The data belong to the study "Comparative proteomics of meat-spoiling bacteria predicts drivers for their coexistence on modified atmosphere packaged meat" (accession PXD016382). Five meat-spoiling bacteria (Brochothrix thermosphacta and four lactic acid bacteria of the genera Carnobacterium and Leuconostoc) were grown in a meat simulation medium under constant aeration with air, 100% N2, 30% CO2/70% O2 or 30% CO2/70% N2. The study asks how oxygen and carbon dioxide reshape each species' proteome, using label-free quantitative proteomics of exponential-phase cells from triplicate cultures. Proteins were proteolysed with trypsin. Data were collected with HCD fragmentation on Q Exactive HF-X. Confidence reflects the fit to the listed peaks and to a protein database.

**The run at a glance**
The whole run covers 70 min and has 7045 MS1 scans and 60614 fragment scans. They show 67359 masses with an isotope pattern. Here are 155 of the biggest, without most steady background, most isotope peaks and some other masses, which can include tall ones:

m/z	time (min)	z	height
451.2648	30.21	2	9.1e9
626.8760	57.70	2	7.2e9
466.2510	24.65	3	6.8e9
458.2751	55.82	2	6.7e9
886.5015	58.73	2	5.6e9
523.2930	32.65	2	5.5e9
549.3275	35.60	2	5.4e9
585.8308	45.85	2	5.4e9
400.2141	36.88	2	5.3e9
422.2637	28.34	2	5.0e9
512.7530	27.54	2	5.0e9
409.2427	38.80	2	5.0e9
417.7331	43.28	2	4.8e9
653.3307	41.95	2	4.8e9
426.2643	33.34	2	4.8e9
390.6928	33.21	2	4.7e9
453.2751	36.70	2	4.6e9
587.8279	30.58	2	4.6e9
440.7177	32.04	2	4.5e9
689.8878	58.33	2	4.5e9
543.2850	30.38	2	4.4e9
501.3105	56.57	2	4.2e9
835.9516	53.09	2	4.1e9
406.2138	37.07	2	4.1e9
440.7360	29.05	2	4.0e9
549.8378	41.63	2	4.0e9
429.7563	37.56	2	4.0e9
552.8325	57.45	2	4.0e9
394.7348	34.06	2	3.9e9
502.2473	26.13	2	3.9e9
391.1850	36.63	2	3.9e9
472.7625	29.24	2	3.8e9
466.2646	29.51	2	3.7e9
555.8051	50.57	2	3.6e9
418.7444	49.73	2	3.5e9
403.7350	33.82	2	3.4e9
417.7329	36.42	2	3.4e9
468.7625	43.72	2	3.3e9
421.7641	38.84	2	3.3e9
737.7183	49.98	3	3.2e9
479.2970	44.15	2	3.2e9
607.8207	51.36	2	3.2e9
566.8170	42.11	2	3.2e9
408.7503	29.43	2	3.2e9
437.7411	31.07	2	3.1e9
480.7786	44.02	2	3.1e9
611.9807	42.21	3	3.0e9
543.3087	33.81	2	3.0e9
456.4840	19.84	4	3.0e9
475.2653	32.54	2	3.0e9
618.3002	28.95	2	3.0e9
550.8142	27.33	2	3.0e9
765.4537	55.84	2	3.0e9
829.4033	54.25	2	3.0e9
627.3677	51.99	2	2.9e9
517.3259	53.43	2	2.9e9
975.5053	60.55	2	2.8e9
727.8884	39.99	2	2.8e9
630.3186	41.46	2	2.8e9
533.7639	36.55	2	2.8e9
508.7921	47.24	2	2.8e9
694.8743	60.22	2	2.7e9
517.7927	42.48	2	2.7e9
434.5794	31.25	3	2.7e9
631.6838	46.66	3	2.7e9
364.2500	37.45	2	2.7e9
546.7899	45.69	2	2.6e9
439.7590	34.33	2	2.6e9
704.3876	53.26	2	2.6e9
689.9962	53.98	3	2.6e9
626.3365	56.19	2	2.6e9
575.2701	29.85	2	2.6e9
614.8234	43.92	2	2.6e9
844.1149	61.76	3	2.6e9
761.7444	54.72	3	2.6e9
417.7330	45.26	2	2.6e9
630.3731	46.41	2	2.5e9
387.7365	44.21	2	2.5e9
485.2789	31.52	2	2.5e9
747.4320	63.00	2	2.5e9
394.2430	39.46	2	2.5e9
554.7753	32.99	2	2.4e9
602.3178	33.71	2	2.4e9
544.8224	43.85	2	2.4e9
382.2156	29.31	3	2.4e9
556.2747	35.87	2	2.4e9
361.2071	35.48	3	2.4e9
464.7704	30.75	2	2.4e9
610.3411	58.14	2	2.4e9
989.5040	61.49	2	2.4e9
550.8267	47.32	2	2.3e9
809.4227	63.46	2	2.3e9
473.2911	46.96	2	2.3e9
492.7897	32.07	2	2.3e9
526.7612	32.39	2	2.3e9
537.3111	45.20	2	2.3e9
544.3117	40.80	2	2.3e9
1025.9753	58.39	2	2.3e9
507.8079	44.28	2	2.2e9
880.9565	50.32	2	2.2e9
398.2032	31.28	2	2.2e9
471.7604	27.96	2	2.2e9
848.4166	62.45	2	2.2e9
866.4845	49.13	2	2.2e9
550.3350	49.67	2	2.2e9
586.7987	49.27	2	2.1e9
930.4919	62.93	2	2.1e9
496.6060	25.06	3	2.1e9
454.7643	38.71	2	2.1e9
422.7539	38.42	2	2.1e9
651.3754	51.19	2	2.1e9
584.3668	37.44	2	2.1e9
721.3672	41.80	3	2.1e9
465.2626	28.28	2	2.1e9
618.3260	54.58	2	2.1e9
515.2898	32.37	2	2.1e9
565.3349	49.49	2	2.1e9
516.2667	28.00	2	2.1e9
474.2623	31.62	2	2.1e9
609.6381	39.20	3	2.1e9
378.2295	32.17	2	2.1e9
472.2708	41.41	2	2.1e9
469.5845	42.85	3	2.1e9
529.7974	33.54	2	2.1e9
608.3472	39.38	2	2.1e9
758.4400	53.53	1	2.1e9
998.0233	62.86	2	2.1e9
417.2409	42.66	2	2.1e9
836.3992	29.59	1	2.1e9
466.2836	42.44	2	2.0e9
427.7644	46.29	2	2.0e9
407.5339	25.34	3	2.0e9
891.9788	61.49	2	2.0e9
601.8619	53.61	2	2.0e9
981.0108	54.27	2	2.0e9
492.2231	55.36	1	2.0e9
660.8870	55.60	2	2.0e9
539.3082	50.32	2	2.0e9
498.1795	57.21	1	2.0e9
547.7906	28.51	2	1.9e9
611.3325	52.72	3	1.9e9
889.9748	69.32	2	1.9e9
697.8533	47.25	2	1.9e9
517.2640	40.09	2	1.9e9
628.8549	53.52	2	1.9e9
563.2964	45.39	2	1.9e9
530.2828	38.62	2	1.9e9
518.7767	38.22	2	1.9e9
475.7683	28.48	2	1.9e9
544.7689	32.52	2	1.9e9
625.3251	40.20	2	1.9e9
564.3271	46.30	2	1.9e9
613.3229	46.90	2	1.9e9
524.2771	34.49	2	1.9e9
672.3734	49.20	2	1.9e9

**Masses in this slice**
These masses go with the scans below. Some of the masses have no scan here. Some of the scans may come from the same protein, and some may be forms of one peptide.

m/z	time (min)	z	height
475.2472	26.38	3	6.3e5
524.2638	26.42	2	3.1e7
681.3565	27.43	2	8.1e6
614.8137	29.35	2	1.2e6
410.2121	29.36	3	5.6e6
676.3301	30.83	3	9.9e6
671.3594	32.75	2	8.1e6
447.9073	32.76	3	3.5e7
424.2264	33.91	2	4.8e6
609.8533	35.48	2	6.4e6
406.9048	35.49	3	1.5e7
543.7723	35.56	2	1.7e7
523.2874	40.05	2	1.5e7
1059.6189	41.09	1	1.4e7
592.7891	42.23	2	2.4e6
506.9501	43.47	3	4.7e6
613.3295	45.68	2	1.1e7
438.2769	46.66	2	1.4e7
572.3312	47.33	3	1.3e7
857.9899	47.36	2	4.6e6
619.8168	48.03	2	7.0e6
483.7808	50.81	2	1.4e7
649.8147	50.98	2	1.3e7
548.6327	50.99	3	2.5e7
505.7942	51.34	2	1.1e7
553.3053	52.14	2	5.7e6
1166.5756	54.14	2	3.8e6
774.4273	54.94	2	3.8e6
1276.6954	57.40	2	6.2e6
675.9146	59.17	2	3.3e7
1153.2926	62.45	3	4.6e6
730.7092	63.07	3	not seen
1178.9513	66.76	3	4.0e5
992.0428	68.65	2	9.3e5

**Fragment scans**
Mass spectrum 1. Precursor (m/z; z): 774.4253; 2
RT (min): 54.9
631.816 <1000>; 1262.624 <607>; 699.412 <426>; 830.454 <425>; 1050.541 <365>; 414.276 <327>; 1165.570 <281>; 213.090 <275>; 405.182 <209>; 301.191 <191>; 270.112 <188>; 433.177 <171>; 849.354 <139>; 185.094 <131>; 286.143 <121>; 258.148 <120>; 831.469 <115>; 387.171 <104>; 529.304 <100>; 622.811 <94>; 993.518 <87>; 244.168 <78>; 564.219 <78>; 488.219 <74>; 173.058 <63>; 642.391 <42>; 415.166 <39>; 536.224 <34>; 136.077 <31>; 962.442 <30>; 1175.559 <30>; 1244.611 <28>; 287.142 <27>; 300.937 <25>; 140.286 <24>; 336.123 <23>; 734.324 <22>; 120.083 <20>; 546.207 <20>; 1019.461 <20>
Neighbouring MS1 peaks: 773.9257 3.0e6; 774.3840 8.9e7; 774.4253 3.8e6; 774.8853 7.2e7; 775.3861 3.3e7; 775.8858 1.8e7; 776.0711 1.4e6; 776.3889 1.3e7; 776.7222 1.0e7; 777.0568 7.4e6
Ranking: unidentified

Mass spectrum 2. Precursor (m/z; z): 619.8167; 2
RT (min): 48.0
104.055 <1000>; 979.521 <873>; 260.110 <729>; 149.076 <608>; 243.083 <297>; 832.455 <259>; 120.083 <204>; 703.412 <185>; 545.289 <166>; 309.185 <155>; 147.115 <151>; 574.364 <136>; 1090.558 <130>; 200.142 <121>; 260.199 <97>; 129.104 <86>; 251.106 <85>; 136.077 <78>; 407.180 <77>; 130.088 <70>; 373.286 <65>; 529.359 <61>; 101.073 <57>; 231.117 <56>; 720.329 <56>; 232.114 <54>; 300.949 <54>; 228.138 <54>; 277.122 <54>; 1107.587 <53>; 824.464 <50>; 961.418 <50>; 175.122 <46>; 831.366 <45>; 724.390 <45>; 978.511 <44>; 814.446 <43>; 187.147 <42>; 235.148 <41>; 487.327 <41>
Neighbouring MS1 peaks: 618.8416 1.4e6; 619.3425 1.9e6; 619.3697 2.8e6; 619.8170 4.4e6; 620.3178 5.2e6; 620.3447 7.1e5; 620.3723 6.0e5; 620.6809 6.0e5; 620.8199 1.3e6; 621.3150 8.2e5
Ranking:
* MQFEESNLLK 99%
From: Glutamine-dependent 2-keto-4-methylthiobutyrate transaminase (C122C_0699, A0ABM9V4S5)
Interpreted peaks: 147.115 = y1, 260.199 = y2, 373.286 = y3, 487.327 = y4, 574.364 = y5, 703.412 = y6, 832.455 = y7, 979.521 = y8, 1107.587 = y9, 260.110 = b2, 407.180 = b3, 129.104 = y1-H2O, 130.088 = y1-NH3, 814.446 = y7-H2O, 1090.558 = y9-NH3, 545.289 = y9-H2O 2+, 243.083 = b2-NH3, 961.418 = b8-H2O, 232.114 = a2, 200.142 = NL-CO internal, 228.138 = NL internal, 277.122 = FE internal, 101.073 = Q immonium, 104.055 = M immonium, 120.083 = F immonium

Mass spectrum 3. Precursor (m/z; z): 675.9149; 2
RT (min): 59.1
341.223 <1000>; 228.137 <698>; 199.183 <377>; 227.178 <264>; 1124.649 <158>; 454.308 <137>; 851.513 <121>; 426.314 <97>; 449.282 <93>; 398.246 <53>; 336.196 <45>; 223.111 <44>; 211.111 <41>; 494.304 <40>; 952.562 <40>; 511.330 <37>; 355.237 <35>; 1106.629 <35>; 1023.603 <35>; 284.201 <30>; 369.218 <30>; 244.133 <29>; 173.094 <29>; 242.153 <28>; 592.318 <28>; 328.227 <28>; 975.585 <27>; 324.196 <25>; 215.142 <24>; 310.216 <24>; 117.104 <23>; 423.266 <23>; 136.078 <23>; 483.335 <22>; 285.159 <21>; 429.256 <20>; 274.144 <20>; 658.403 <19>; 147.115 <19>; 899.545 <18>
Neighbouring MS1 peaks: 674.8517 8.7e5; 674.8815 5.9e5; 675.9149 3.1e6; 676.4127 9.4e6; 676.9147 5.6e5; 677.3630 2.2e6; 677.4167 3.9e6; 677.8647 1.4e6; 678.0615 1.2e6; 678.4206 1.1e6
Ranking:
* IITATPFIAYIK 99%
From: Glycerophosphoryl diester phosphodiesterase (C122C_0687, A0ABM9V6B3)
Interpreted peaks: 147.115 = y1, 423.266 = y3, 494.304 = y4, 851.513 = y7, 952.562 = y8, 1023.603 = y9, 1124.649 = y10, 227.178 = b2, 328.227 = b3, 369.218 = y6-NH3 2+, 1106.629 = y10-H2O, 310.216 = b3-H2O, 199.183 = a2, 274.144 = TAT internal, 429.256 = PFIA internal, 592.318 = PFIAY internal, 136.078 = Y immonium

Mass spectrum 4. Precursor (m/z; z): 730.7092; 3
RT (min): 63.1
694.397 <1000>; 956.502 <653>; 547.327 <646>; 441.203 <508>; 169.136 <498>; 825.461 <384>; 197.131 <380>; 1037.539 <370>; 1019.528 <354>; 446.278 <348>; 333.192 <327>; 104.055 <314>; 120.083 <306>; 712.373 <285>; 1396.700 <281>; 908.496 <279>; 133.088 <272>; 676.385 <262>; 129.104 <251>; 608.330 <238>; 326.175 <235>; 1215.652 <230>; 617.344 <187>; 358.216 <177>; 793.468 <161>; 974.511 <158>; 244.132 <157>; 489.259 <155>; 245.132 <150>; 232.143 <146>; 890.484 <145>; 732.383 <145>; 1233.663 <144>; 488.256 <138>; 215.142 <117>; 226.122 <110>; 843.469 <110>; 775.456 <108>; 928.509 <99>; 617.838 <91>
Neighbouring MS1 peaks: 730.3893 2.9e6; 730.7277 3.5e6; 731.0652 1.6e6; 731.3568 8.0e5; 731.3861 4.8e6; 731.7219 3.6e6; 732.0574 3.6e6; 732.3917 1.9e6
Ranking: no confident match

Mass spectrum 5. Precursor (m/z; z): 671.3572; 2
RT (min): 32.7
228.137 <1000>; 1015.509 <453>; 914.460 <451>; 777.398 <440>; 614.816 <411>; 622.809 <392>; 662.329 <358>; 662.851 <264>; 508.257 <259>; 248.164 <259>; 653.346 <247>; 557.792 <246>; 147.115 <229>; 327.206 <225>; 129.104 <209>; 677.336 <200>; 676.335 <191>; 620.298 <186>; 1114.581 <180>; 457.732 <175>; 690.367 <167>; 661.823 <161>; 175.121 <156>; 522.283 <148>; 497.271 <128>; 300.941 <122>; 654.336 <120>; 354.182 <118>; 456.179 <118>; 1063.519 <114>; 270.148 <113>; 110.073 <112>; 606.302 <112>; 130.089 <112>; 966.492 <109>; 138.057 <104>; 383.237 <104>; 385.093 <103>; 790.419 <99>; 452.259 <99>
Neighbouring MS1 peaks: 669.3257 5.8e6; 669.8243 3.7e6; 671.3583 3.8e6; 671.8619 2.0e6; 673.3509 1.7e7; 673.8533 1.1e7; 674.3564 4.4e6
Ranking:
* INVTHSWQQTK 99%
From: Glycerophosphoryl diester phosphodiesterase (C122C_0687, A0ABM9V6B3)
Interpreted peaks: 147.115 = y1, 248.164 = y2, 690.367 = y5, 777.398 = y6, 914.460 = y7, 457.732 = y7 2+, 1015.509 = y8, 508.257 = y8 2+, 1114.581 = y9, 557.792 = y9 2+, 614.816 = y10 2+, 228.137 = b2, 327.206 = b3, 966.492 = b8, 129.104 = y1-H2O, 130.089 = y1-NH3, 606.302 = y10-NH3 2+, 662.851 = precursor-NH3 2+, 110.073 = H immonium

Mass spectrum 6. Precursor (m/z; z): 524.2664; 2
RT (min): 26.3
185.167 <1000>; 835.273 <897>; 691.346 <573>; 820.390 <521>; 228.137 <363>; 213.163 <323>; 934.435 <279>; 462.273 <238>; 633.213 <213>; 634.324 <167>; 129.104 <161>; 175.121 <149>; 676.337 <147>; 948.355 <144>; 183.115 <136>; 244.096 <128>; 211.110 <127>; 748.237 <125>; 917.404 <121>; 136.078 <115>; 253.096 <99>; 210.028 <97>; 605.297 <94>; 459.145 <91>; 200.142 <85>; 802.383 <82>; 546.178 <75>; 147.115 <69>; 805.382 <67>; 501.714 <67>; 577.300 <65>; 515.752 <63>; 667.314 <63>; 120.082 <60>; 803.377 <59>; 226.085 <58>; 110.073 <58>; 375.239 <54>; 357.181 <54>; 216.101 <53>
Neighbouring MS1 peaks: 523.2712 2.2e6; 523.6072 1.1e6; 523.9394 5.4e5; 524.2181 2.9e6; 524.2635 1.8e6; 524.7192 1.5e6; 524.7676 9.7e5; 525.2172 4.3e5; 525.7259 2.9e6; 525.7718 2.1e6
Ranking:
* INEGGDSSIR 99%
From: Acetyltransferase, GNAT family (C122C_0547, A0ABP2B1E9)
Interpreted peaks: 175.121 = y1, 375.239 = y3, 462.273 = y4, 577.300 = y5, 634.324 = y6, 691.346 = y7, 820.390 = y8, 934.435 = y9, 228.137 = b2, 357.181 = b3, 802.383 = y8-H2O, 917.404 = y9-NH3, 211.110 = b2-NH3, 200.142 = a2, 515.752 = precursor-NH3 2+, 216.101 = NE-CO internal, 226.085 = NE-H2O internal, 244.096 = NE internal

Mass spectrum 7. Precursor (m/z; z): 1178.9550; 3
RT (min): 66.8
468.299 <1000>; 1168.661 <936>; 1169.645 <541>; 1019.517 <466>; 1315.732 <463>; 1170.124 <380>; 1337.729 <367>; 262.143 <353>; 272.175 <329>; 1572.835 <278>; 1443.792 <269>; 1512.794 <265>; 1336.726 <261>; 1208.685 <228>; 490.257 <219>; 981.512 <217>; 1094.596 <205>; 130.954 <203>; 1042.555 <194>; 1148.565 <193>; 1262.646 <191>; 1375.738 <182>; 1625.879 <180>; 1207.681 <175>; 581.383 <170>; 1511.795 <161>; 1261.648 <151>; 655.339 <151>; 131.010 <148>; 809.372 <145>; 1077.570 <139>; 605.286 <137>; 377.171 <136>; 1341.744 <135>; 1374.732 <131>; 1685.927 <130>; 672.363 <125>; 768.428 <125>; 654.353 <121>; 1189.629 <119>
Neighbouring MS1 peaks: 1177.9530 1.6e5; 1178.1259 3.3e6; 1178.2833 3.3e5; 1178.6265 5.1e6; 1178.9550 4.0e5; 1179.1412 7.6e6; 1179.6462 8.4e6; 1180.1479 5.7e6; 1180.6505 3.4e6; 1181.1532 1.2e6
Ranking: no confident match

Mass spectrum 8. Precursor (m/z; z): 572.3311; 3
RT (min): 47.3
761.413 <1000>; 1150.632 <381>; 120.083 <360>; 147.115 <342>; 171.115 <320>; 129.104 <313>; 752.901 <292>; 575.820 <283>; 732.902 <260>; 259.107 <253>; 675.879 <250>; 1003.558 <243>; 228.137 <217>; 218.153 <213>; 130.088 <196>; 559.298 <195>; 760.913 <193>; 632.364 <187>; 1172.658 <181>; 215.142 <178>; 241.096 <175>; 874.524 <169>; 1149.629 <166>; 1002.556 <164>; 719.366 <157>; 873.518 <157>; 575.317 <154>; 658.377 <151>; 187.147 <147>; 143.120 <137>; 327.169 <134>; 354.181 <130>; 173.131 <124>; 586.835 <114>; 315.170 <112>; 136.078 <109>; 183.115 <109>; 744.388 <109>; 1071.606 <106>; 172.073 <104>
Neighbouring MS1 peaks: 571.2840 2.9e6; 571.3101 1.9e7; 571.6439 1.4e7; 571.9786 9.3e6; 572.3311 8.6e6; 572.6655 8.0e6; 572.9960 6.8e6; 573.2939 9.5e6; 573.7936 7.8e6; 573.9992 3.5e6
Ranking:
* INTTITTAQLVHFQK 90%
From: Glycerophosphoryl diester phosphodiesterase (C122C_0687, A0ABM9V6B3)
Interpreted peaks: 147.115 = y1, 658.377 = y5, 1071.606 = y9, 1172.658 = y10, 586.835 = y10 2+, 228.137 = b2, 129.104 = y1-H2O, 130.088 = y1-NH3, 120.083 = F immonium

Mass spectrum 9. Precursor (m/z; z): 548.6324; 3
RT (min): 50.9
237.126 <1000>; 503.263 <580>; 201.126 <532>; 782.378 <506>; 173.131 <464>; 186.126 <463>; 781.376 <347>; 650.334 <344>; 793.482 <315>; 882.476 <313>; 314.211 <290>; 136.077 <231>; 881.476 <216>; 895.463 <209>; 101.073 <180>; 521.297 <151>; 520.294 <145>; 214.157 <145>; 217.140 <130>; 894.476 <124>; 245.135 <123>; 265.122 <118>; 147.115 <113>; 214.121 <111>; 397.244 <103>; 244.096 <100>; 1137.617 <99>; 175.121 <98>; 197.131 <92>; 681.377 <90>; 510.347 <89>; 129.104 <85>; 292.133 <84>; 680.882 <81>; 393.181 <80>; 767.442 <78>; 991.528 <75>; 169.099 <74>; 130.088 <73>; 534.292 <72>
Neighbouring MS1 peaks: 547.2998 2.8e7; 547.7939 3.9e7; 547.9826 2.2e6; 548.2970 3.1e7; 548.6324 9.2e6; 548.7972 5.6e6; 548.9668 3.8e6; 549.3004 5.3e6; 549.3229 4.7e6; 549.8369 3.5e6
Ranking:
* TYQINETPWHILK at M+1 99%
From: Glycerophosphoryl diester phosphodiesterase (C122C_0687, A0ABM9V6B3)
Interpreted peaks: 147.115 = y1, 510.347 = y4, 793.482 = y6, 397.244 = y6 2+, 1137.617 = y9, 265.122 = b2, 393.181 = b3, 129.104 = y1-H2O, 130.088 = y1-NH3, 680.882 = y11-H2O 2+, 681.377 = y11-NH3 2+, 237.126 = a2, 534.292 = PWHI internal, 101.073 = Q immonium, 136.077 = Y immonium

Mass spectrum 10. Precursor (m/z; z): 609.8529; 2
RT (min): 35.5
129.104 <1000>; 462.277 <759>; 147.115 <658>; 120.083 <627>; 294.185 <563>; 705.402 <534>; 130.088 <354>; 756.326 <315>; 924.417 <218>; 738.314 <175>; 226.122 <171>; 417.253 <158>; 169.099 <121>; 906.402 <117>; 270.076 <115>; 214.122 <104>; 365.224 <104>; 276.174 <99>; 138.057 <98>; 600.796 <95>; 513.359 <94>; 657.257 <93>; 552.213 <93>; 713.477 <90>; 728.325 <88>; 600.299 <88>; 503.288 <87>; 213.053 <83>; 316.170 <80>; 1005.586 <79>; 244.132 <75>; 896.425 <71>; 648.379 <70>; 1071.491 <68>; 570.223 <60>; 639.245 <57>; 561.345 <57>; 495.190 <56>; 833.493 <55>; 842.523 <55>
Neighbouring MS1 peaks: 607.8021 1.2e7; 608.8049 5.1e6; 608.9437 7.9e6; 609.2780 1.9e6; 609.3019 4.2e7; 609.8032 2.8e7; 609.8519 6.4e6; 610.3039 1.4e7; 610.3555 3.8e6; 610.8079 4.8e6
Ranking:
* VNYETVPLKR 90%
From: Glutamine-dependent 2-keto-4-methylthiobutyrate transaminase (C122C_0699, A0ABM9V4S5)
Interpreted peaks: 513.359 = y4, 713.477 = y6, 842.523 = y7, 1005.586 = y8, 214.122 = b2

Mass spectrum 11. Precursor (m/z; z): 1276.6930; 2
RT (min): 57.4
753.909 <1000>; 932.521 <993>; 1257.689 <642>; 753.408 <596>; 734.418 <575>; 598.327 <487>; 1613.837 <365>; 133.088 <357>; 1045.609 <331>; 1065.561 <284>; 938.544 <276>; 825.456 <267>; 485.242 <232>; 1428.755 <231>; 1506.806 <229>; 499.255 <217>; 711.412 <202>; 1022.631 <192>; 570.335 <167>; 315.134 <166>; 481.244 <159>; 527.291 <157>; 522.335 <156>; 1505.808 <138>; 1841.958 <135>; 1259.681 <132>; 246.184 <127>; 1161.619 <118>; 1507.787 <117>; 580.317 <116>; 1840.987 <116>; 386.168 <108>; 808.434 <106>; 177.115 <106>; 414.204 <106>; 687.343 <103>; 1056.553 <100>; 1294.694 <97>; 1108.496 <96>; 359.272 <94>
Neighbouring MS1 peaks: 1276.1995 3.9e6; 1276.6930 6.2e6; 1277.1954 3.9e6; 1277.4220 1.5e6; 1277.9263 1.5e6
Ranking:
* IAAGADVINLGQGNPDLPTPDYIVK at M+1 99%
From: Glutamine-dependent 2-keto-4-methylthiobutyrate transaminase (C122C_0699, A0ABM9V4S5)
Interpreted peaks: 246.184 = y2, 359.272 = y3, 522.335 = y4, 734.418 = y6, 932.521 = y8, 1045.609 = y9, 1257.689 = y11, 1428.755 = y13, 1613.837 = y15, 499.255 = b6, 598.327 = b7, 711.412 = b8, 825.456 = b9, 938.544 = b10, 1294.694 = b14, 481.244 = b6-H2O, 580.317 = b7-H2O, 808.434 = b9-NH3, 570.335 = a7, 315.134 = AGAD internal, 687.343 = PTPDYI internal

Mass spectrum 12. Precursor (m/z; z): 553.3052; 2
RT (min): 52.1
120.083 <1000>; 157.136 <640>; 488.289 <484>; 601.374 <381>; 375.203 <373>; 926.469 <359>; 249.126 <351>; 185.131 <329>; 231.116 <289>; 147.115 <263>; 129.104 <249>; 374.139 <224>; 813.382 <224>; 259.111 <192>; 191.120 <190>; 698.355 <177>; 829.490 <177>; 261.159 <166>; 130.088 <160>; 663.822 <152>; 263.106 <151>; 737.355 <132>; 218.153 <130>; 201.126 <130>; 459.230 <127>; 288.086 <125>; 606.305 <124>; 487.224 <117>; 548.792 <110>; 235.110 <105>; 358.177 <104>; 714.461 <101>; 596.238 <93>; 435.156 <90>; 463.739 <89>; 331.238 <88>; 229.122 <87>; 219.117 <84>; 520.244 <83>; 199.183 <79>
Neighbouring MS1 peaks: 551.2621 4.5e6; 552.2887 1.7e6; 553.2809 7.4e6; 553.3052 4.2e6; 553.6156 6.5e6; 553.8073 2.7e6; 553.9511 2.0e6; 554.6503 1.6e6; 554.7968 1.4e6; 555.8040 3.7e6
Ranking:
* EFDLLINNK 99%
From: Transmembrane protein Tmp5 (C122C_0844, A0A9Q3SXV5)
Interpreted peaks: 147.115 = y1, 261.159 = y2, 375.203 = y3, 488.289 = y4, 601.374 = y5, 714.461 = y6, 829.490 = y7, 129.104 = y1-H2O, 130.088 = y1-NH3, 358.177 = y3-NH3, 259.111 = b2-H2O, 374.139 = b3-H2O, 487.224 = b4-H2O, 249.126 = a2, 201.126 = DL-CO internal, 229.122 = DL internal, 235.110 = FD-CO internal, 263.106 = FD internal, 120.083 = F immonium

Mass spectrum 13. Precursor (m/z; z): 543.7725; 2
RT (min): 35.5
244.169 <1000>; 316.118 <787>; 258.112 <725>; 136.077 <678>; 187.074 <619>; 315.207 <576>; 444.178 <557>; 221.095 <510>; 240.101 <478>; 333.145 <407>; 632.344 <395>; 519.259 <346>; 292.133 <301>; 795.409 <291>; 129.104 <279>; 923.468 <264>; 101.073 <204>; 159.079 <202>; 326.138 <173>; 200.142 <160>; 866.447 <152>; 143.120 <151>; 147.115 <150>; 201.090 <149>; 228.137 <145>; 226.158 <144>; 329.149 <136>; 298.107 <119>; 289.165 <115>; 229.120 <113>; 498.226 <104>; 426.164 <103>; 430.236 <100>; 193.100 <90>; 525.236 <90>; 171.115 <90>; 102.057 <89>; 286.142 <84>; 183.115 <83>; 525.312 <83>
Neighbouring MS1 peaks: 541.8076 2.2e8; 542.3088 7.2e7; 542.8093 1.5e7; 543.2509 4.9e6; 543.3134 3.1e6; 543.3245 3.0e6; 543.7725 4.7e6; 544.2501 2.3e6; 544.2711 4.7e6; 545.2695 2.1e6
Ranking:
* YGAYLTENR 99%
From: Glycerophosphoryl diester phosphodiesterase (C122C_0687, A0ABM9V6B3)
Interpreted peaks: 289.165 = y2, 519.259 = y4, 632.344 = y5, 795.409 = y6, 866.447 = y7, 923.468 = y8, 221.095 = b2, 292.133 = b3, 193.100 = a2, 102.057 = E immonium, 136.077 = Y immonium

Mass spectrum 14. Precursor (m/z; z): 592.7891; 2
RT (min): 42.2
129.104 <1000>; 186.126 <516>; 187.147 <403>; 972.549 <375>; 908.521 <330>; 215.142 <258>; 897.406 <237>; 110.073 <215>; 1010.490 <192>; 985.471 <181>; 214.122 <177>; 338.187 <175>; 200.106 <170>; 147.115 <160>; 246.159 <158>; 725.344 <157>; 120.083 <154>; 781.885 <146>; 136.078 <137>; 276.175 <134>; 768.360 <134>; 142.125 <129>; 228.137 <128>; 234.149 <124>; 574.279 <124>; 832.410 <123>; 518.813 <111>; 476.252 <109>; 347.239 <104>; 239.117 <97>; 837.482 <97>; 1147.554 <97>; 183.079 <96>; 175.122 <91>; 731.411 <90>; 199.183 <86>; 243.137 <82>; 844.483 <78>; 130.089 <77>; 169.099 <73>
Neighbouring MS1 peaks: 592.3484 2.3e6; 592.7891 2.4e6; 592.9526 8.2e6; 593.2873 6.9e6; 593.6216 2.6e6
Ranking:
* AQYSSDWSLK 60%
* something else 40%
From: Transmembrane protein Tmp5 (C122C_0844, A0A9Q3SXV5), if the peptide is right
Interpreted peaks: 147.115 = y1, 985.471 = y8, 200.106 = b2, 130.089 = y1-NH3, 183.079 = b2-NH3, 136.078 = Y immonium

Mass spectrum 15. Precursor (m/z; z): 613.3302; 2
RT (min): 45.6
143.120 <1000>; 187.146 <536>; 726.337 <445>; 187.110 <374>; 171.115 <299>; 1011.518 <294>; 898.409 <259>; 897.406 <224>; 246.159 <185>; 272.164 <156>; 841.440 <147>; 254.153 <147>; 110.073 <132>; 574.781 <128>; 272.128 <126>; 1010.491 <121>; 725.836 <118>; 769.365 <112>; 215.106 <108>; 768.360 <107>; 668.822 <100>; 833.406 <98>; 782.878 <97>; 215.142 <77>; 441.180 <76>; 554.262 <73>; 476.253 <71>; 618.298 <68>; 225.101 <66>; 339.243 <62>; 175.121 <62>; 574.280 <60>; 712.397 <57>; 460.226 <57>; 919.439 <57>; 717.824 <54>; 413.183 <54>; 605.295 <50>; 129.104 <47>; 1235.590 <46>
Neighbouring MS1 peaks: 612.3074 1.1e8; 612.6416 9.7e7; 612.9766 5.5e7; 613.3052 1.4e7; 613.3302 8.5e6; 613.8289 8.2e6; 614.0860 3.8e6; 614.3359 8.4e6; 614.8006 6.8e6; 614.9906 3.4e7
Ranking:
* DVGIETYTLSK 90%
From: Glutamine-dependent 2-keto-4-methylthiobutyrate transaminase (C122C_0699, A0ABM9V4S5)
Interpreted peaks: 712.397 = y6, 841.440 = y7, 215.106 = b2, 272.128 = b3, 129.104 = y1-H2O, 187.110 = a2
Probable co-eluting peptide: GITINTSHIEYETEAR/3 at m/z 611.98, with 171.115 = b2, 175.121 = y1, 246.159 = y2, 272.164 = b3, 476.253 = y4, 605.295 = y5, 768.360 = y6, 897.406 = y7, 1010.491 = y8

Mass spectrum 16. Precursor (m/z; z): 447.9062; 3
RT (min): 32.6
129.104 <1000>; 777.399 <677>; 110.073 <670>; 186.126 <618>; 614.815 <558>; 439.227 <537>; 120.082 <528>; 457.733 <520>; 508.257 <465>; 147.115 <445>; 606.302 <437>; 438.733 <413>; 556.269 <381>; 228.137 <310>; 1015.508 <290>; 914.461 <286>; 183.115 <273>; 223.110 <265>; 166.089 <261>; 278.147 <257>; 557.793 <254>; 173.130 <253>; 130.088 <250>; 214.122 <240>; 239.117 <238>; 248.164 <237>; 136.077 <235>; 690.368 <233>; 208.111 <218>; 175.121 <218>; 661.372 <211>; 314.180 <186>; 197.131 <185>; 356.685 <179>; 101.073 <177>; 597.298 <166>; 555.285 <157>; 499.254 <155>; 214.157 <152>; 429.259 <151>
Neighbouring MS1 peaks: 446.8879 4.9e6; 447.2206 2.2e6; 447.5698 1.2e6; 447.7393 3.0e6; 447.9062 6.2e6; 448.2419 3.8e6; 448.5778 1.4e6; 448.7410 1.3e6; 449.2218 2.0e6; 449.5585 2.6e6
Same neutral mass as scan 5, in a different charge state and at about the same time. Recurring here: scan 5's y5, y6, y7, y7 2+, y8, y8 2+, y9 2+ and y10 2+.
Ranking:
* INVTHSWQQTK 99%
From: Glycerophosphoryl diester phosphodiesterase (C122C_0687, A0ABM9V6B3)
Interpreted peaks: 147.115 = y1, 248.164 = y2, 690.368 = y5, 777.399 = y6, 914.461 = y7, 457.733 = y7 2+, 1015.508 = y8, 508.257 = y8 2+, 557.793 = y9 2+, 614.815 = y10 2+, 228.137 = b2, 129.104 = y1-H2O, 130.088 = y1-NH3, 499.254 = y8-H2O 2+, 606.302 = y10-NH3 2+, 186.126 = NV-CO internal, 214.122 = NV internal, 239.117 = TH internal, 101.073 = Q immonium, 110.073 = H immonium

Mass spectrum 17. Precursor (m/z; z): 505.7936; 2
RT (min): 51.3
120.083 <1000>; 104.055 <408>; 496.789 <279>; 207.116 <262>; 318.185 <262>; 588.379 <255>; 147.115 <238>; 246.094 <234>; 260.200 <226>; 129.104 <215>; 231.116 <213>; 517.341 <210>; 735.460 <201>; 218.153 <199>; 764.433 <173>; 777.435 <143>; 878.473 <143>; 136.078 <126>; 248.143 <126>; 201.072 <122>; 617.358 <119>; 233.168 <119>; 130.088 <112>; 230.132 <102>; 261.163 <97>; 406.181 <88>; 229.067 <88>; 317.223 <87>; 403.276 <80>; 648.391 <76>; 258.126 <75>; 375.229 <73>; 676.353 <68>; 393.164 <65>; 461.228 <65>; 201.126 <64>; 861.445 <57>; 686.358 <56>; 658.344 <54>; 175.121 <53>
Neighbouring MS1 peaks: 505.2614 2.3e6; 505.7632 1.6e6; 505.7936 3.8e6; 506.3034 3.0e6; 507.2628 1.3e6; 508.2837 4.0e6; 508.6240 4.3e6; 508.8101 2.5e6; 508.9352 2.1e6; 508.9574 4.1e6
Ranking:
* QFFASLVAK 99%
From: Glutamine-dependent 2-keto-4-methylthiobutyrate transaminase (C122C_0699, A0ABM9V4S5)
Interpreted peaks: 147.115 = y1, 218.153 = y2, 317.223 = y3, 517.341 = y5, 588.379 = y6, 129.104 = y1-H2O, 130.088 = y1-NH3, 201.126 = y2-NH3, 258.126 = b2-H2O, 406.181 = b3-NH3, 676.353 = b6-H2O, 248.143 = a2, 496.789 = precursor-H2O 2+, 120.083 = F immonium
Probable co-eluting peptide: MNFIEDLK/2 at m/z 505.26, with 246.094 = b2, 260.200 = y2, 375.229 = y3, 393.164 = b3, 617.358 = y5, 764.433 = y6, 878.473 = y7

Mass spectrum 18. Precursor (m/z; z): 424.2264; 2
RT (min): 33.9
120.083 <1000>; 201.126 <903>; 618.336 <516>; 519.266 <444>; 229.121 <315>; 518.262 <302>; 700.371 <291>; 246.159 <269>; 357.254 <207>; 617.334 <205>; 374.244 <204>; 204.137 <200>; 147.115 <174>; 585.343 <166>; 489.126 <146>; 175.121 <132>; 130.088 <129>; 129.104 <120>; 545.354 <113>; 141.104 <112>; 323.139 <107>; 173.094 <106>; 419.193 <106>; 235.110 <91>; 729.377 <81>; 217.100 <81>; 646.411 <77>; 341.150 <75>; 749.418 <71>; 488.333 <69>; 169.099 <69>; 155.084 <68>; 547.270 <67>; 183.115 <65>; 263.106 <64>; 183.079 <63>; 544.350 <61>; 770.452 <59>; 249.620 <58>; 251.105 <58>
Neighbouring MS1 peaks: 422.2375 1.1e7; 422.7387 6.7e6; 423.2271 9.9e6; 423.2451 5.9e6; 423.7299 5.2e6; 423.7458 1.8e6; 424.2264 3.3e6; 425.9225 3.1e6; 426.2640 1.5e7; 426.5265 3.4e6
Ranking:
* FDNNPLK 98%
From: Transmembrane protein Tmp5 (C122C_0844, A0A9Q3SXV5)
Interpreted peaks: 147.115 = y1, 357.254 = y3, 585.343 = y5, 700.371 = y6, 263.106 = b2, 129.104 = y1-H2O, 130.088 = y1-NH3, 235.110 = a2, 120.083 = F immonium

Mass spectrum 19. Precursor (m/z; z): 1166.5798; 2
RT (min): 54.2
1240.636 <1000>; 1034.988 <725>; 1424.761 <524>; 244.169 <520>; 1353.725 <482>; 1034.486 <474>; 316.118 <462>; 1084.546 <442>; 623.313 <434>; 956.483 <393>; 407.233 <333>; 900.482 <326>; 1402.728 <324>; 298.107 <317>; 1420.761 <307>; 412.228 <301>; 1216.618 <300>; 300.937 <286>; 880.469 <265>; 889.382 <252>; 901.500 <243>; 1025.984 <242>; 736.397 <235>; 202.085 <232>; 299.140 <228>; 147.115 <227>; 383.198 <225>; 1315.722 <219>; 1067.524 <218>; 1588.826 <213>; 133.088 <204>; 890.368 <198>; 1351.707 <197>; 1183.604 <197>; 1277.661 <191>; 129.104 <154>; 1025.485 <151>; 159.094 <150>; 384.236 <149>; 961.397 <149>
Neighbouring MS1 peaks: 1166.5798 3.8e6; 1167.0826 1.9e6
Ranking:
* EADINSNYALGVQGYITDYPK at M+1 98%
From: Glycerophosphoryl diester phosphodiesterase (C122C_0687, A0ABM9V6B3)
Interpreted peaks: 147.115 = y1, 244.169 = y2, 407.233 = y3, 623.313 = y5, 736.397 = y6, 956.483 = y8, 1084.546 = y9, 1240.636 = y11, 1353.725 = y12, 1424.761 = y13, 316.118 = b3, 129.104 = y1-H2O, 1067.524 = y9-NH3, 298.107 = b3-H2O, 889.382 = b8-H2O, 890.368 = b8-NH3, 961.397 = b9-NH3, 202.085 = NS internal

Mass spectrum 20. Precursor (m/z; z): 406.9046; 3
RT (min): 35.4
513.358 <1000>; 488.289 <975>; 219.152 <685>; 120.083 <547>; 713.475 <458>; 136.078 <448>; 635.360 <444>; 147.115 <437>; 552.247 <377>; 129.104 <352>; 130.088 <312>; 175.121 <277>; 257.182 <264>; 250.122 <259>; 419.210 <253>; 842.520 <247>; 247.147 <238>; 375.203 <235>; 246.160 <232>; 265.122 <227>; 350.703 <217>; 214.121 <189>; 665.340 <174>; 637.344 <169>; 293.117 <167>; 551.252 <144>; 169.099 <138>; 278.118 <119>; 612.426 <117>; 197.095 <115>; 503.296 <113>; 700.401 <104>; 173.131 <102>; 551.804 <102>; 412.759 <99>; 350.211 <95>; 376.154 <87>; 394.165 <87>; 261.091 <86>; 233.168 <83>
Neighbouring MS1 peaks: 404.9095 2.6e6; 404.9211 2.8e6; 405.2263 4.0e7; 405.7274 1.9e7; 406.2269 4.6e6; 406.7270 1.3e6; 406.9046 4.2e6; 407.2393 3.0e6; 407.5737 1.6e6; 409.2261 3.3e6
Same neutral mass as scan 10, in a different charge state and at about the same time. Shared peaks include scan 10's b2, y4, y6 and y7.
Ranking:
* VNYETVPLKR 99%
From: Glutamine-dependent 2-keto-4-methylthiobutyrate transaminase (C122C_0699, A0ABM9V4S5)
Interpreted peaks: 175.121 = y1, 513.358 = y4, 257.182 = y4 2+, 612.426 = y5, 713.475 = y6, 842.520 = y7, 503.296 = y8 2+, 214.121 = b2, 412.759 = y7-H2O 2+, 551.804 = y9-NH3 2+, 197.095 = b2-NH3, 376.154 = YET-H2O internal, 394.165 = YET internal, 136.078 = Y immonium

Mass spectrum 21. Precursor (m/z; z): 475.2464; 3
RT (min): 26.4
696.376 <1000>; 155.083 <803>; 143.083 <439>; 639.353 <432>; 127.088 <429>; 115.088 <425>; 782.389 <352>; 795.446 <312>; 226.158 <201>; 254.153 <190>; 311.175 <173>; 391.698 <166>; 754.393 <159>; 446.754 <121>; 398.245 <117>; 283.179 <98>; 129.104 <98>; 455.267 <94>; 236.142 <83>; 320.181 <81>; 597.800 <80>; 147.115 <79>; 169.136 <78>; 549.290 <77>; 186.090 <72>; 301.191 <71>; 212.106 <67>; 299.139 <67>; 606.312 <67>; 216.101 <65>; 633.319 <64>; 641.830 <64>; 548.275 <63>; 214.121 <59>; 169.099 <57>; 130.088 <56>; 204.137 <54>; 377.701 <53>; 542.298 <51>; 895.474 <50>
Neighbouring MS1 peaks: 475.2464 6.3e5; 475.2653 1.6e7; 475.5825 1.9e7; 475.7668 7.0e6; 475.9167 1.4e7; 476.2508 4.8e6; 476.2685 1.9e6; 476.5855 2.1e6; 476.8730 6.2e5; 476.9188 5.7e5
Ranking: unidentified

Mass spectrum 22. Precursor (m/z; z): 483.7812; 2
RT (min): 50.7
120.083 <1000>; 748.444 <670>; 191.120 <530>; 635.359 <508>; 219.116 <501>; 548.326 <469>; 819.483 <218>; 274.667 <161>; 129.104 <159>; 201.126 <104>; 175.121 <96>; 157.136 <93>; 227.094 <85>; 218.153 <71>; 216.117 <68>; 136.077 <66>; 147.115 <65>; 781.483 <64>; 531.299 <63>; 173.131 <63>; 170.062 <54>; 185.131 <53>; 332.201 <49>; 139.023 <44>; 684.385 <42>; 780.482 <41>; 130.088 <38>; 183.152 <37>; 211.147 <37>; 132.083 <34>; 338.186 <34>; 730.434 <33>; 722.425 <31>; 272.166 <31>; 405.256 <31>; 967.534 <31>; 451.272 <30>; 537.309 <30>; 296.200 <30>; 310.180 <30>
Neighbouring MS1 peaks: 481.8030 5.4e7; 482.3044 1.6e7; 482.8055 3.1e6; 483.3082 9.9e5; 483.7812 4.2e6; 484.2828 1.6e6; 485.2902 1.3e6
Ranking:
* FALSPLYR 99%
From: Acetyltransferase, GNAT family (C122C_0547, A0ABP2B1E9)
Interpreted peaks: 175.121 = y1, 338.186 = y2, 451.272 = y3, 548.326 = y4, 274.667 = y4 2+, 635.359 = y5, 748.444 = y6, 819.483 = y7, 219.116 = b2, 332.201 = b3, 531.299 = y4-NH3, 730.434 = y6-H2O, 191.120 = a2, 157.136 = AL-CO internal, 173.131 = LS-CO internal, 183.152 = PL-CO internal, 185.131 = AL internal, 201.126 = LS internal, 211.147 = PL internal, 272.166 = ALS internal, 120.083 = F immonium, 136.077 = Y immonium

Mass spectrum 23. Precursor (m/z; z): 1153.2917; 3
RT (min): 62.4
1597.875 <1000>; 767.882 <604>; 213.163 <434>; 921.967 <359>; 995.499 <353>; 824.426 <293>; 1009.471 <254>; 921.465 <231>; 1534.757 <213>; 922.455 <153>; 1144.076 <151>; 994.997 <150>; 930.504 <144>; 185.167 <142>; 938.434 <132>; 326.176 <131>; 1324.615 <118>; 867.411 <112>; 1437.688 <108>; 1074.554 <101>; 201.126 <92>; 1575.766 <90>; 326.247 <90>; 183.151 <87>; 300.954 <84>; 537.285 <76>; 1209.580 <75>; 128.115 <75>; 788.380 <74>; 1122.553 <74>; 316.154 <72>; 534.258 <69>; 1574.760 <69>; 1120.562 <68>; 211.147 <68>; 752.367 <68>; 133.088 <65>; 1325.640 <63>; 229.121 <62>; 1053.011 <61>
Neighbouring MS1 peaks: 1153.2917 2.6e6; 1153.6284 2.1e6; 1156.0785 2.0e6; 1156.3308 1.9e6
Ranking: unassigned

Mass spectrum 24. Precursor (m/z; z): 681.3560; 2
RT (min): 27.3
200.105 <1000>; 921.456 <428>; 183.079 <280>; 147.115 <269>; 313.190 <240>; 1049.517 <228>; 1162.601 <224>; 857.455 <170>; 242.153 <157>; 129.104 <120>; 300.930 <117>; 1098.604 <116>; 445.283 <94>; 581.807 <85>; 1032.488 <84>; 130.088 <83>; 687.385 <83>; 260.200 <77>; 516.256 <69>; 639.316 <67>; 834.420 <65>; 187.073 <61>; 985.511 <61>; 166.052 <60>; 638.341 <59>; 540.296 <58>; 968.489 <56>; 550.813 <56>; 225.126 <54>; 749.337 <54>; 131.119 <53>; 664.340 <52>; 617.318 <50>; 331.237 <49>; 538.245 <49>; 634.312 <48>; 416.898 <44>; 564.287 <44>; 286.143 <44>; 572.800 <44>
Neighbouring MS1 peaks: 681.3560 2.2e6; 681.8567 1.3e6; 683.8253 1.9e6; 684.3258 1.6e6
Ranking:
* AQLQSM[+15.9949]NQNAIK 99%
From: Glycerophosphoryl diester phosphodiesterase (C122C_0687, A0ABM9V6B3)
Interpreted peaks: 147.115 = y1, 260.200 = y2, 331.237 = y3, 445.283 = y4, 687.385 = y6, 834.420 = y7, 921.456 = y8, 1049.517 = y9, 1162.601 = y10, 581.807 = y10 2+, 200.105 = b2, 313.190 = b3, 129.104 = y1-H2O, 130.088 = y1-NH3, 857.455 = y8-CH4SO, 985.511 = y9-CH4SO, 1032.488 = y9-NH3, 516.256 = y9-H2O 2+, 1098.604 = y10-CH4SO, 572.800 = y10-H2O 2+, 183.079 = b2-NH3, 242.153 = QL internal

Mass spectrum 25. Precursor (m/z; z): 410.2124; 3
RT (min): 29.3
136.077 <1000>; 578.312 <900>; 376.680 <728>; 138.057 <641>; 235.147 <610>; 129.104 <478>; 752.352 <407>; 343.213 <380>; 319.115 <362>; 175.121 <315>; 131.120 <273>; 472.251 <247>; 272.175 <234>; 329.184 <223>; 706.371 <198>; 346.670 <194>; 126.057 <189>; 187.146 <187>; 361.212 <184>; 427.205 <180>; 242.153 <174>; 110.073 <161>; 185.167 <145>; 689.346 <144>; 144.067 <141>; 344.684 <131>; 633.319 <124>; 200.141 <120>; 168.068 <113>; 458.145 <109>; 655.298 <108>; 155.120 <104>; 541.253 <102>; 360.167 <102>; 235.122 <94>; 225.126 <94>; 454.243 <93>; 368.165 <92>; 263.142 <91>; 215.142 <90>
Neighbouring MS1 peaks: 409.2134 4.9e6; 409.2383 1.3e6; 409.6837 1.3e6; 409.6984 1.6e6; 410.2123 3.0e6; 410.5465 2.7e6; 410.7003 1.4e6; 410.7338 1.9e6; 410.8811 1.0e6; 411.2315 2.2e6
Ranking:
* YVLTPNNHDR 99%
From: Transmembrane protein Tmp5 (C122C_0844, A0A9Q3SXV5)
Interpreted peaks: 175.121 = y1, 427.205 = y3, 541.253 = y4, 655.298 = y5, 752.352 = y6, 376.680 = y6 2+, 263.142 = b2, 368.165 = y6-NH3 2+, 235.147 = a2, 110.073 = H immonium, 136.077 = Y immonium

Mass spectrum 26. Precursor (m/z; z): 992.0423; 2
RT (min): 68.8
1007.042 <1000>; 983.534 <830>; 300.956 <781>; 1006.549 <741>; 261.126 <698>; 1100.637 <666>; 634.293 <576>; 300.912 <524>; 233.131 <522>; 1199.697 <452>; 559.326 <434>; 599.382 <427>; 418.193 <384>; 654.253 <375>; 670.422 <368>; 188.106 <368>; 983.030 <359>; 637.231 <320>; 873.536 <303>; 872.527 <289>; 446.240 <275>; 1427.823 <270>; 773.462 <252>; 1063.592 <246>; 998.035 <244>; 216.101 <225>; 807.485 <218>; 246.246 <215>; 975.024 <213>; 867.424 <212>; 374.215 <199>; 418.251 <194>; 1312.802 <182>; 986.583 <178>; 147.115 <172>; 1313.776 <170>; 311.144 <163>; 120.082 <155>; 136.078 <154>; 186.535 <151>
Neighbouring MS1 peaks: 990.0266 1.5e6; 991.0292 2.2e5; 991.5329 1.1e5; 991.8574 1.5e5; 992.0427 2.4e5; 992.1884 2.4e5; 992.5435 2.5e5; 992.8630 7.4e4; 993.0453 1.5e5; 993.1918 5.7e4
Ranking:
* QAQNNDLVDIVTIIEAAR 90%
From: Acetyltransferase, GNAT family (C122C_0547, A0ABP2B1E9)
Interpreted peaks: 446.240 = y4, 559.326 = y5, 773.462 = y7, 872.527 = y8, 1100.637 = y10, 1199.697 = y11, 1312.802 = y12, 1427.823 = y13, 311.144 = b3-NH3, 654.253 = b6-NH3, 983.030 = precursor-H2O 2+, 983.534 = precursor-NH3 2+, 873.536 = y8 13C

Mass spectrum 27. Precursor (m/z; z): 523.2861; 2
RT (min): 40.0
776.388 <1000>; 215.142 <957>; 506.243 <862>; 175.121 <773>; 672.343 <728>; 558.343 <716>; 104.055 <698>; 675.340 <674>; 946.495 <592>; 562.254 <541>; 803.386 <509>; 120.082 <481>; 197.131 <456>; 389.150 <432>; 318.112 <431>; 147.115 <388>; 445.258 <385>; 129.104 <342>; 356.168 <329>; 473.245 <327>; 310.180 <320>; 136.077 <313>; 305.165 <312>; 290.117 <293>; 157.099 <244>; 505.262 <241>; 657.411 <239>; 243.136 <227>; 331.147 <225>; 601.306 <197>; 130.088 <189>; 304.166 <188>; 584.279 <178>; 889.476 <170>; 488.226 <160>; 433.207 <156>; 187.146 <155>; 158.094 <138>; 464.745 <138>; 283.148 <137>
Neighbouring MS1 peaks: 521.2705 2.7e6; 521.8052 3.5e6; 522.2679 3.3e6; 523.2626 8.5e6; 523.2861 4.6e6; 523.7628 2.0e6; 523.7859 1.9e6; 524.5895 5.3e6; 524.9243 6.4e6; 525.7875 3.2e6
Ranking:
* VGLTIEEER 99%
From: Glutamine-dependent 2-keto-4-methylthiobutyrate transaminase (C122C_0699, A0ABM9V4S5)
Interpreted peaks: 175.121 = y1, 304.166 = y2, 433.207 = y3, 562.254 = y4, 675.340 = y5, 776.388 = y6, 889.476 = y7, 946.495 = y8, 157.099 = b2, 158.094 = y1-NH3, 464.745 = y8-H2O 2+, 129.104 = a2

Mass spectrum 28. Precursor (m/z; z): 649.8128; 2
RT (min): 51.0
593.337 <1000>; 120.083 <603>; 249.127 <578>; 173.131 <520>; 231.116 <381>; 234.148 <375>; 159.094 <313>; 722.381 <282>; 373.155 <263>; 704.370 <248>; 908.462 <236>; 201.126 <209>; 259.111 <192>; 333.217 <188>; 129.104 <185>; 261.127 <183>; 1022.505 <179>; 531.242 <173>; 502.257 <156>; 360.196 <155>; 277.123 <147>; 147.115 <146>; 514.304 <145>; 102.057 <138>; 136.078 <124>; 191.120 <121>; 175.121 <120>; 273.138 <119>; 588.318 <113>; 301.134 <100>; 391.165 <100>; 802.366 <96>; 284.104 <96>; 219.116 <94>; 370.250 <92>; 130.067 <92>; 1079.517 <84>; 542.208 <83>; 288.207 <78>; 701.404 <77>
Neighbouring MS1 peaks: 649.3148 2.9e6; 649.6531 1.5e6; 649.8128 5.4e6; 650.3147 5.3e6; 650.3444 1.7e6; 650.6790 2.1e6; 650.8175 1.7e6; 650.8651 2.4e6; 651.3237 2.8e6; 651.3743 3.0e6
Ranking:
* EFNWEPYVSK 99%
From: Glutamine-dependent 2-keto-4-methylthiobutyrate transaminase (C122C_0699, A0ABM9V4S5)
Interpreted peaks: 147.115 = y1, 234.148 = y2, 333.217 = y3, 593.337 = y5, 722.381 = y6, 908.462 = y7, 1022.505 = y8, 277.123 = b2, 391.165 = b3, 129.104 = y1-H2O, 704.370 = y6-H2O, 259.111 = b2-H2O, 373.155 = b3-H2O, 102.057 = a1, 249.127 = a2, 261.127 = PY internal, 273.138 = NW-CO internal, 301.134 = NW internal, 360.196 = PYV internal, 120.083 = F immonium, 136.078 = Y immonium, 159.094 = W immonium

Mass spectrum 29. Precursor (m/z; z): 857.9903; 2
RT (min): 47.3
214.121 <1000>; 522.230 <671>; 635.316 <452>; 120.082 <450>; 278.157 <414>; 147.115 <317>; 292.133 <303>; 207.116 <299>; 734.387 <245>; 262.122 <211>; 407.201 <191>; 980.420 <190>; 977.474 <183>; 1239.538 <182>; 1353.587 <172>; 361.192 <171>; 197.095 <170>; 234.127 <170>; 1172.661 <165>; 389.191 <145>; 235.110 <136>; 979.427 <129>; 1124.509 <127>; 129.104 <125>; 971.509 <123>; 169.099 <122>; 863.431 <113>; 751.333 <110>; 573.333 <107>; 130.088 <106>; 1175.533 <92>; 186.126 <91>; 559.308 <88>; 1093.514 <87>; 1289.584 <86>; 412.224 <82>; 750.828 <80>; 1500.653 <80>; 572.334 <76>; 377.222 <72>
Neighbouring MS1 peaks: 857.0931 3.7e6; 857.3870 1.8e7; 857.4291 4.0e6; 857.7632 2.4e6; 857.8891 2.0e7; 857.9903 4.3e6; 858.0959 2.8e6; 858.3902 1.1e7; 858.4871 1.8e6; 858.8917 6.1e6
Ranking:
* INTTITTAQLVHFQK 60%
* something else 40%
From: Glycerophosphoryl diester phosphodiesterase (C122C_0687, A0ABM9V6B3), if the peptide is right
Interpreted peaks: 147.115 = y1, 559.308 = y4, 1172.661 = y10, 130.088 = y1-NH3, 412.224 = b4-H2O, 120.082 = F immonium

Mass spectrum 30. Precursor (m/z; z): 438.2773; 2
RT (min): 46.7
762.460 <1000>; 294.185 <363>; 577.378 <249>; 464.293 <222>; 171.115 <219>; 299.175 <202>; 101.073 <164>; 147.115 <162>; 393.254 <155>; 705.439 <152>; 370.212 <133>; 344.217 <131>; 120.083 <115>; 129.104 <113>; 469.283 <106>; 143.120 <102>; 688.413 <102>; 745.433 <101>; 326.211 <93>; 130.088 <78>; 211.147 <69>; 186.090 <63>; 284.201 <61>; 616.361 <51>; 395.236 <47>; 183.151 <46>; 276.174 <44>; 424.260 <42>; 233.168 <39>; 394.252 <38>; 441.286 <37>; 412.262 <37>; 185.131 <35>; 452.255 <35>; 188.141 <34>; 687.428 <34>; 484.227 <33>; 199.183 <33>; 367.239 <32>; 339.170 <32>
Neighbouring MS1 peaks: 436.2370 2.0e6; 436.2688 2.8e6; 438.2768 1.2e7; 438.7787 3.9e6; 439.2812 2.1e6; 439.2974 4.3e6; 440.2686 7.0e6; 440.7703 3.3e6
Ranking:
* IGQLAVFK 99%
From: Glutamine-dependent 2-keto-4-methylthiobutyrate transaminase (C122C_0699, A0ABM9V4S5)
Interpreted peaks: 147.115 = y1, 294.185 = y2, 393.254 = y3, 464.293 = y4, 577.378 = y5, 705.439 = y6, 762.460 = y7, 171.115 = b2, 299.175 = b3, 412.262 = b4, 129.104 = y1-H2O, 130.088 = y1-NH3, 276.174 = y2-H2O, 688.413 = y6-NH3, 745.433 = y7-NH3, 394.252 = b4-H2O, 395.236 = b4-NH3, 143.120 = a2, 185.131 = LA internal, 186.090 = GQ internal, 284.201 = LAV internal, 370.212 = GQLA internal, 101.073 = Q immonium, 120.083 = F immonium

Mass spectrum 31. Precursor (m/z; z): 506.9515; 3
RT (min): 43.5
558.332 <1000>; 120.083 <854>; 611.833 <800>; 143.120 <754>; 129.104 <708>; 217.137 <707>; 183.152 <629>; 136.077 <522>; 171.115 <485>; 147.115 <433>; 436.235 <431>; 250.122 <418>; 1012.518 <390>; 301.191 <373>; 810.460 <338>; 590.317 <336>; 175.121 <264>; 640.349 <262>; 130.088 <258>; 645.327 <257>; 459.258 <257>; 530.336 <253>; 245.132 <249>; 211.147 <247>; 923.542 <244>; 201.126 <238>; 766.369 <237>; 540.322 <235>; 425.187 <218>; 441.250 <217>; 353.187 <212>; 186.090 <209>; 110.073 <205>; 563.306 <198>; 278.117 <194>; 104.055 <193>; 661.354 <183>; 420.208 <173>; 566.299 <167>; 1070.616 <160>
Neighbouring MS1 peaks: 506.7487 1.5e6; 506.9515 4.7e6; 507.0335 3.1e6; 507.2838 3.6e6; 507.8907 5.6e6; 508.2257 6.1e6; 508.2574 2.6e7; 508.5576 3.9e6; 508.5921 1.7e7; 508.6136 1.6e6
Ranking:
* VANYFIAVHTTPGK at M+1 99%
From: Transmembrane protein Tmp5 (C122C_0844, A0A9Q3SXV5)
Interpreted peaks: 147.115 = y1, 301.191 = y3, 640.349 = y6, 810.460 = y8, 923.542 = y9, 1070.616 = y10, 171.115 = b2, 129.104 = y1-H2O, 130.088 = y1-NH3, 143.120 = a2, 425.187 = NYF internal, 110.073 = H immonium, 120.083 = F immonium, 136.077 = Y immonium

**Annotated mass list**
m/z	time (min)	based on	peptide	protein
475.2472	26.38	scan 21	unassigned	-
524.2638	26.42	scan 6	INEGGDSSIR	Acetyltransferase, GNAT family (A0ABP2B1E9)
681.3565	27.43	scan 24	AQLQSM[+15.9949]NQNAIK	Glycerophosphoryl diester phosphodiesterase (A0ABM9V6B3)
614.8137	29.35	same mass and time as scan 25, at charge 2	YVLTPNNHDR	Transmembrane protein Tmp5 (A0A9Q3SXV5)
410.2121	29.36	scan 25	YVLTPNNHDR	Transmembrane protein Tmp5 (A0A9Q3SXV5)
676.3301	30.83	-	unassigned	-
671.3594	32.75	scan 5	INVTHSWQQTK	Glycerophosphoryl diester phosphodiesterase (A0ABM9V6B3)
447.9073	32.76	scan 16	INVTHSWQQTK	Glycerophosphoryl diester phosphodiesterase (A0ABM9V6B3)
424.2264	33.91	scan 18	FDNNPLK	Transmembrane protein Tmp5 (A0A9Q3SXV5)
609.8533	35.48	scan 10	VNYETVPLKR	Glutamine-dependent 2-keto-4-methylthiobutyrate transaminase (A0ABM9V4S5)
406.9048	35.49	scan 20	VNYETVPLKR	Glutamine-dependent 2-keto-4-methylthiobutyrate transaminase (A0ABM9V4S5)
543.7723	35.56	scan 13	YGAYLTENR	Glycerophosphoryl diester phosphodiesterase (A0ABM9V6B3)
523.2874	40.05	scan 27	VGLTIEEER	Glutamine-dependent 2-keto-4-methylthiobutyrate transaminase (A0ABM9V4S5)
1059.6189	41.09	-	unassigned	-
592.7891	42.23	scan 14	AQYSSDWSLK (uncertain)	Transmembrane protein Tmp5 (A0A9Q3SXV5), if the peptide is right
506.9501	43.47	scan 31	VANYFIAVHTTPGK at M+1	Transmembrane protein Tmp5 (A0A9Q3SXV5)
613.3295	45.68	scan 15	DVGIETYTLSK	Glutamine-dependent 2-keto-4-methylthiobutyrate transaminase (A0ABM9V4S5)
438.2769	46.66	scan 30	IGQLAVFK	Glutamine-dependent 2-keto-4-methylthiobutyrate transaminase (A0ABM9V4S5)
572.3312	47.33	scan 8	INTTITTAQLVHFQK	Glycerophosphoryl diester phosphodiesterase (A0ABM9V6B3)
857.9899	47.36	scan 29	INTTITTAQLVHFQK (uncertain)	Glycerophosphoryl diester phosphodiesterase (A0ABM9V6B3), if the peptide is right
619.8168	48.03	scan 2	MQFEESNLLK	Glutamine-dependent 2-keto-4-methylthiobutyrate transaminase (A0ABM9V4S5)
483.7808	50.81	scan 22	FALSPLYR	Acetyltransferase, GNAT family (A0ABP2B1E9)
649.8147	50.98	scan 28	EFNWEPYVSK	Glutamine-dependent 2-keto-4-methylthiobutyrate transaminase (A0ABM9V4S5)
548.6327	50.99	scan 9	TYQINETPWHILK at M+1	Glycerophosphoryl diester phosphodiesterase (A0ABM9V6B3)
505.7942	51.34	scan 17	QFFASLVAK	Glutamine-dependent 2-keto-4-methylthiobutyrate transaminase (A0ABM9V4S5)
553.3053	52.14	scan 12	EFDLLINNK	Transmembrane protein Tmp5 (A0A9Q3SXV5)
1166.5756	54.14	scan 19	EADINSNYALGVQGYITDYPK at M+1	Glycerophosphoryl diester phosphodiesterase (A0ABM9V6B3)
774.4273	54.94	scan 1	unassigned	-
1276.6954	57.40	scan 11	IAAGADVINLGQGNPDLPTPDYIVK at M+1	Glutamine-dependent 2-keto-4-methylthiobutyrate transaminase (A0ABM9V4S5)
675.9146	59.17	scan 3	IITATPFIAYIK	Glycerophosphoryl diester phosphodiesterase (A0ABM9V6B3)
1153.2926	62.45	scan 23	unassigned	-
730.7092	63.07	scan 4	unassigned	-
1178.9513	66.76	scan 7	unassigned	-
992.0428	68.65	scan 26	QAQNNDLVDIVTIIEAAR	Acetyltransferase, GNAT family (A0ABP2B1E9)

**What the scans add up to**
- Scans 2, 10, 11, 15, 17, 20, 27, 28 and 30: 8 peptides of Glutamine-dependent 2-keto-4-methylthiobutyrate transaminase (C122C_0699, A0ABM9V4S5). These scans cover residues 1-10, 15-23, 28-52, 140-149, 230-240, 315-324, 370-378 and 386-393 of its 394 residues.
- Scans 3, 5, 8, 9, 13, 16, 19 and 24: 7 peptides of Glycerophosphoryl diester phosphodiesterase (C122C_0687, A0ABM9V6B3). These scans cover residues 181-191, 365-377, 387-398, 413-427, 429-449 and 508-528 of its 558 residues. Scan 29 may belong here too.
- Scans 6, 22 and 26: 3 peptides of Acetyltransferase, GNAT family (C122C_0547, A0ABP2B1E9). These scans cover residues 3-20, 94-101 and 153-162 of its 170 residues.
- Scans 12, 18, 25 and 31: 4 peptides of Transmembrane protein Tmp5 (C122C_0844, A0A9Q3SXV5). These scans cover residues 267-273, 551-560, 696-704 and 815-828 of its 870 residues. Scan 14 may belong here too.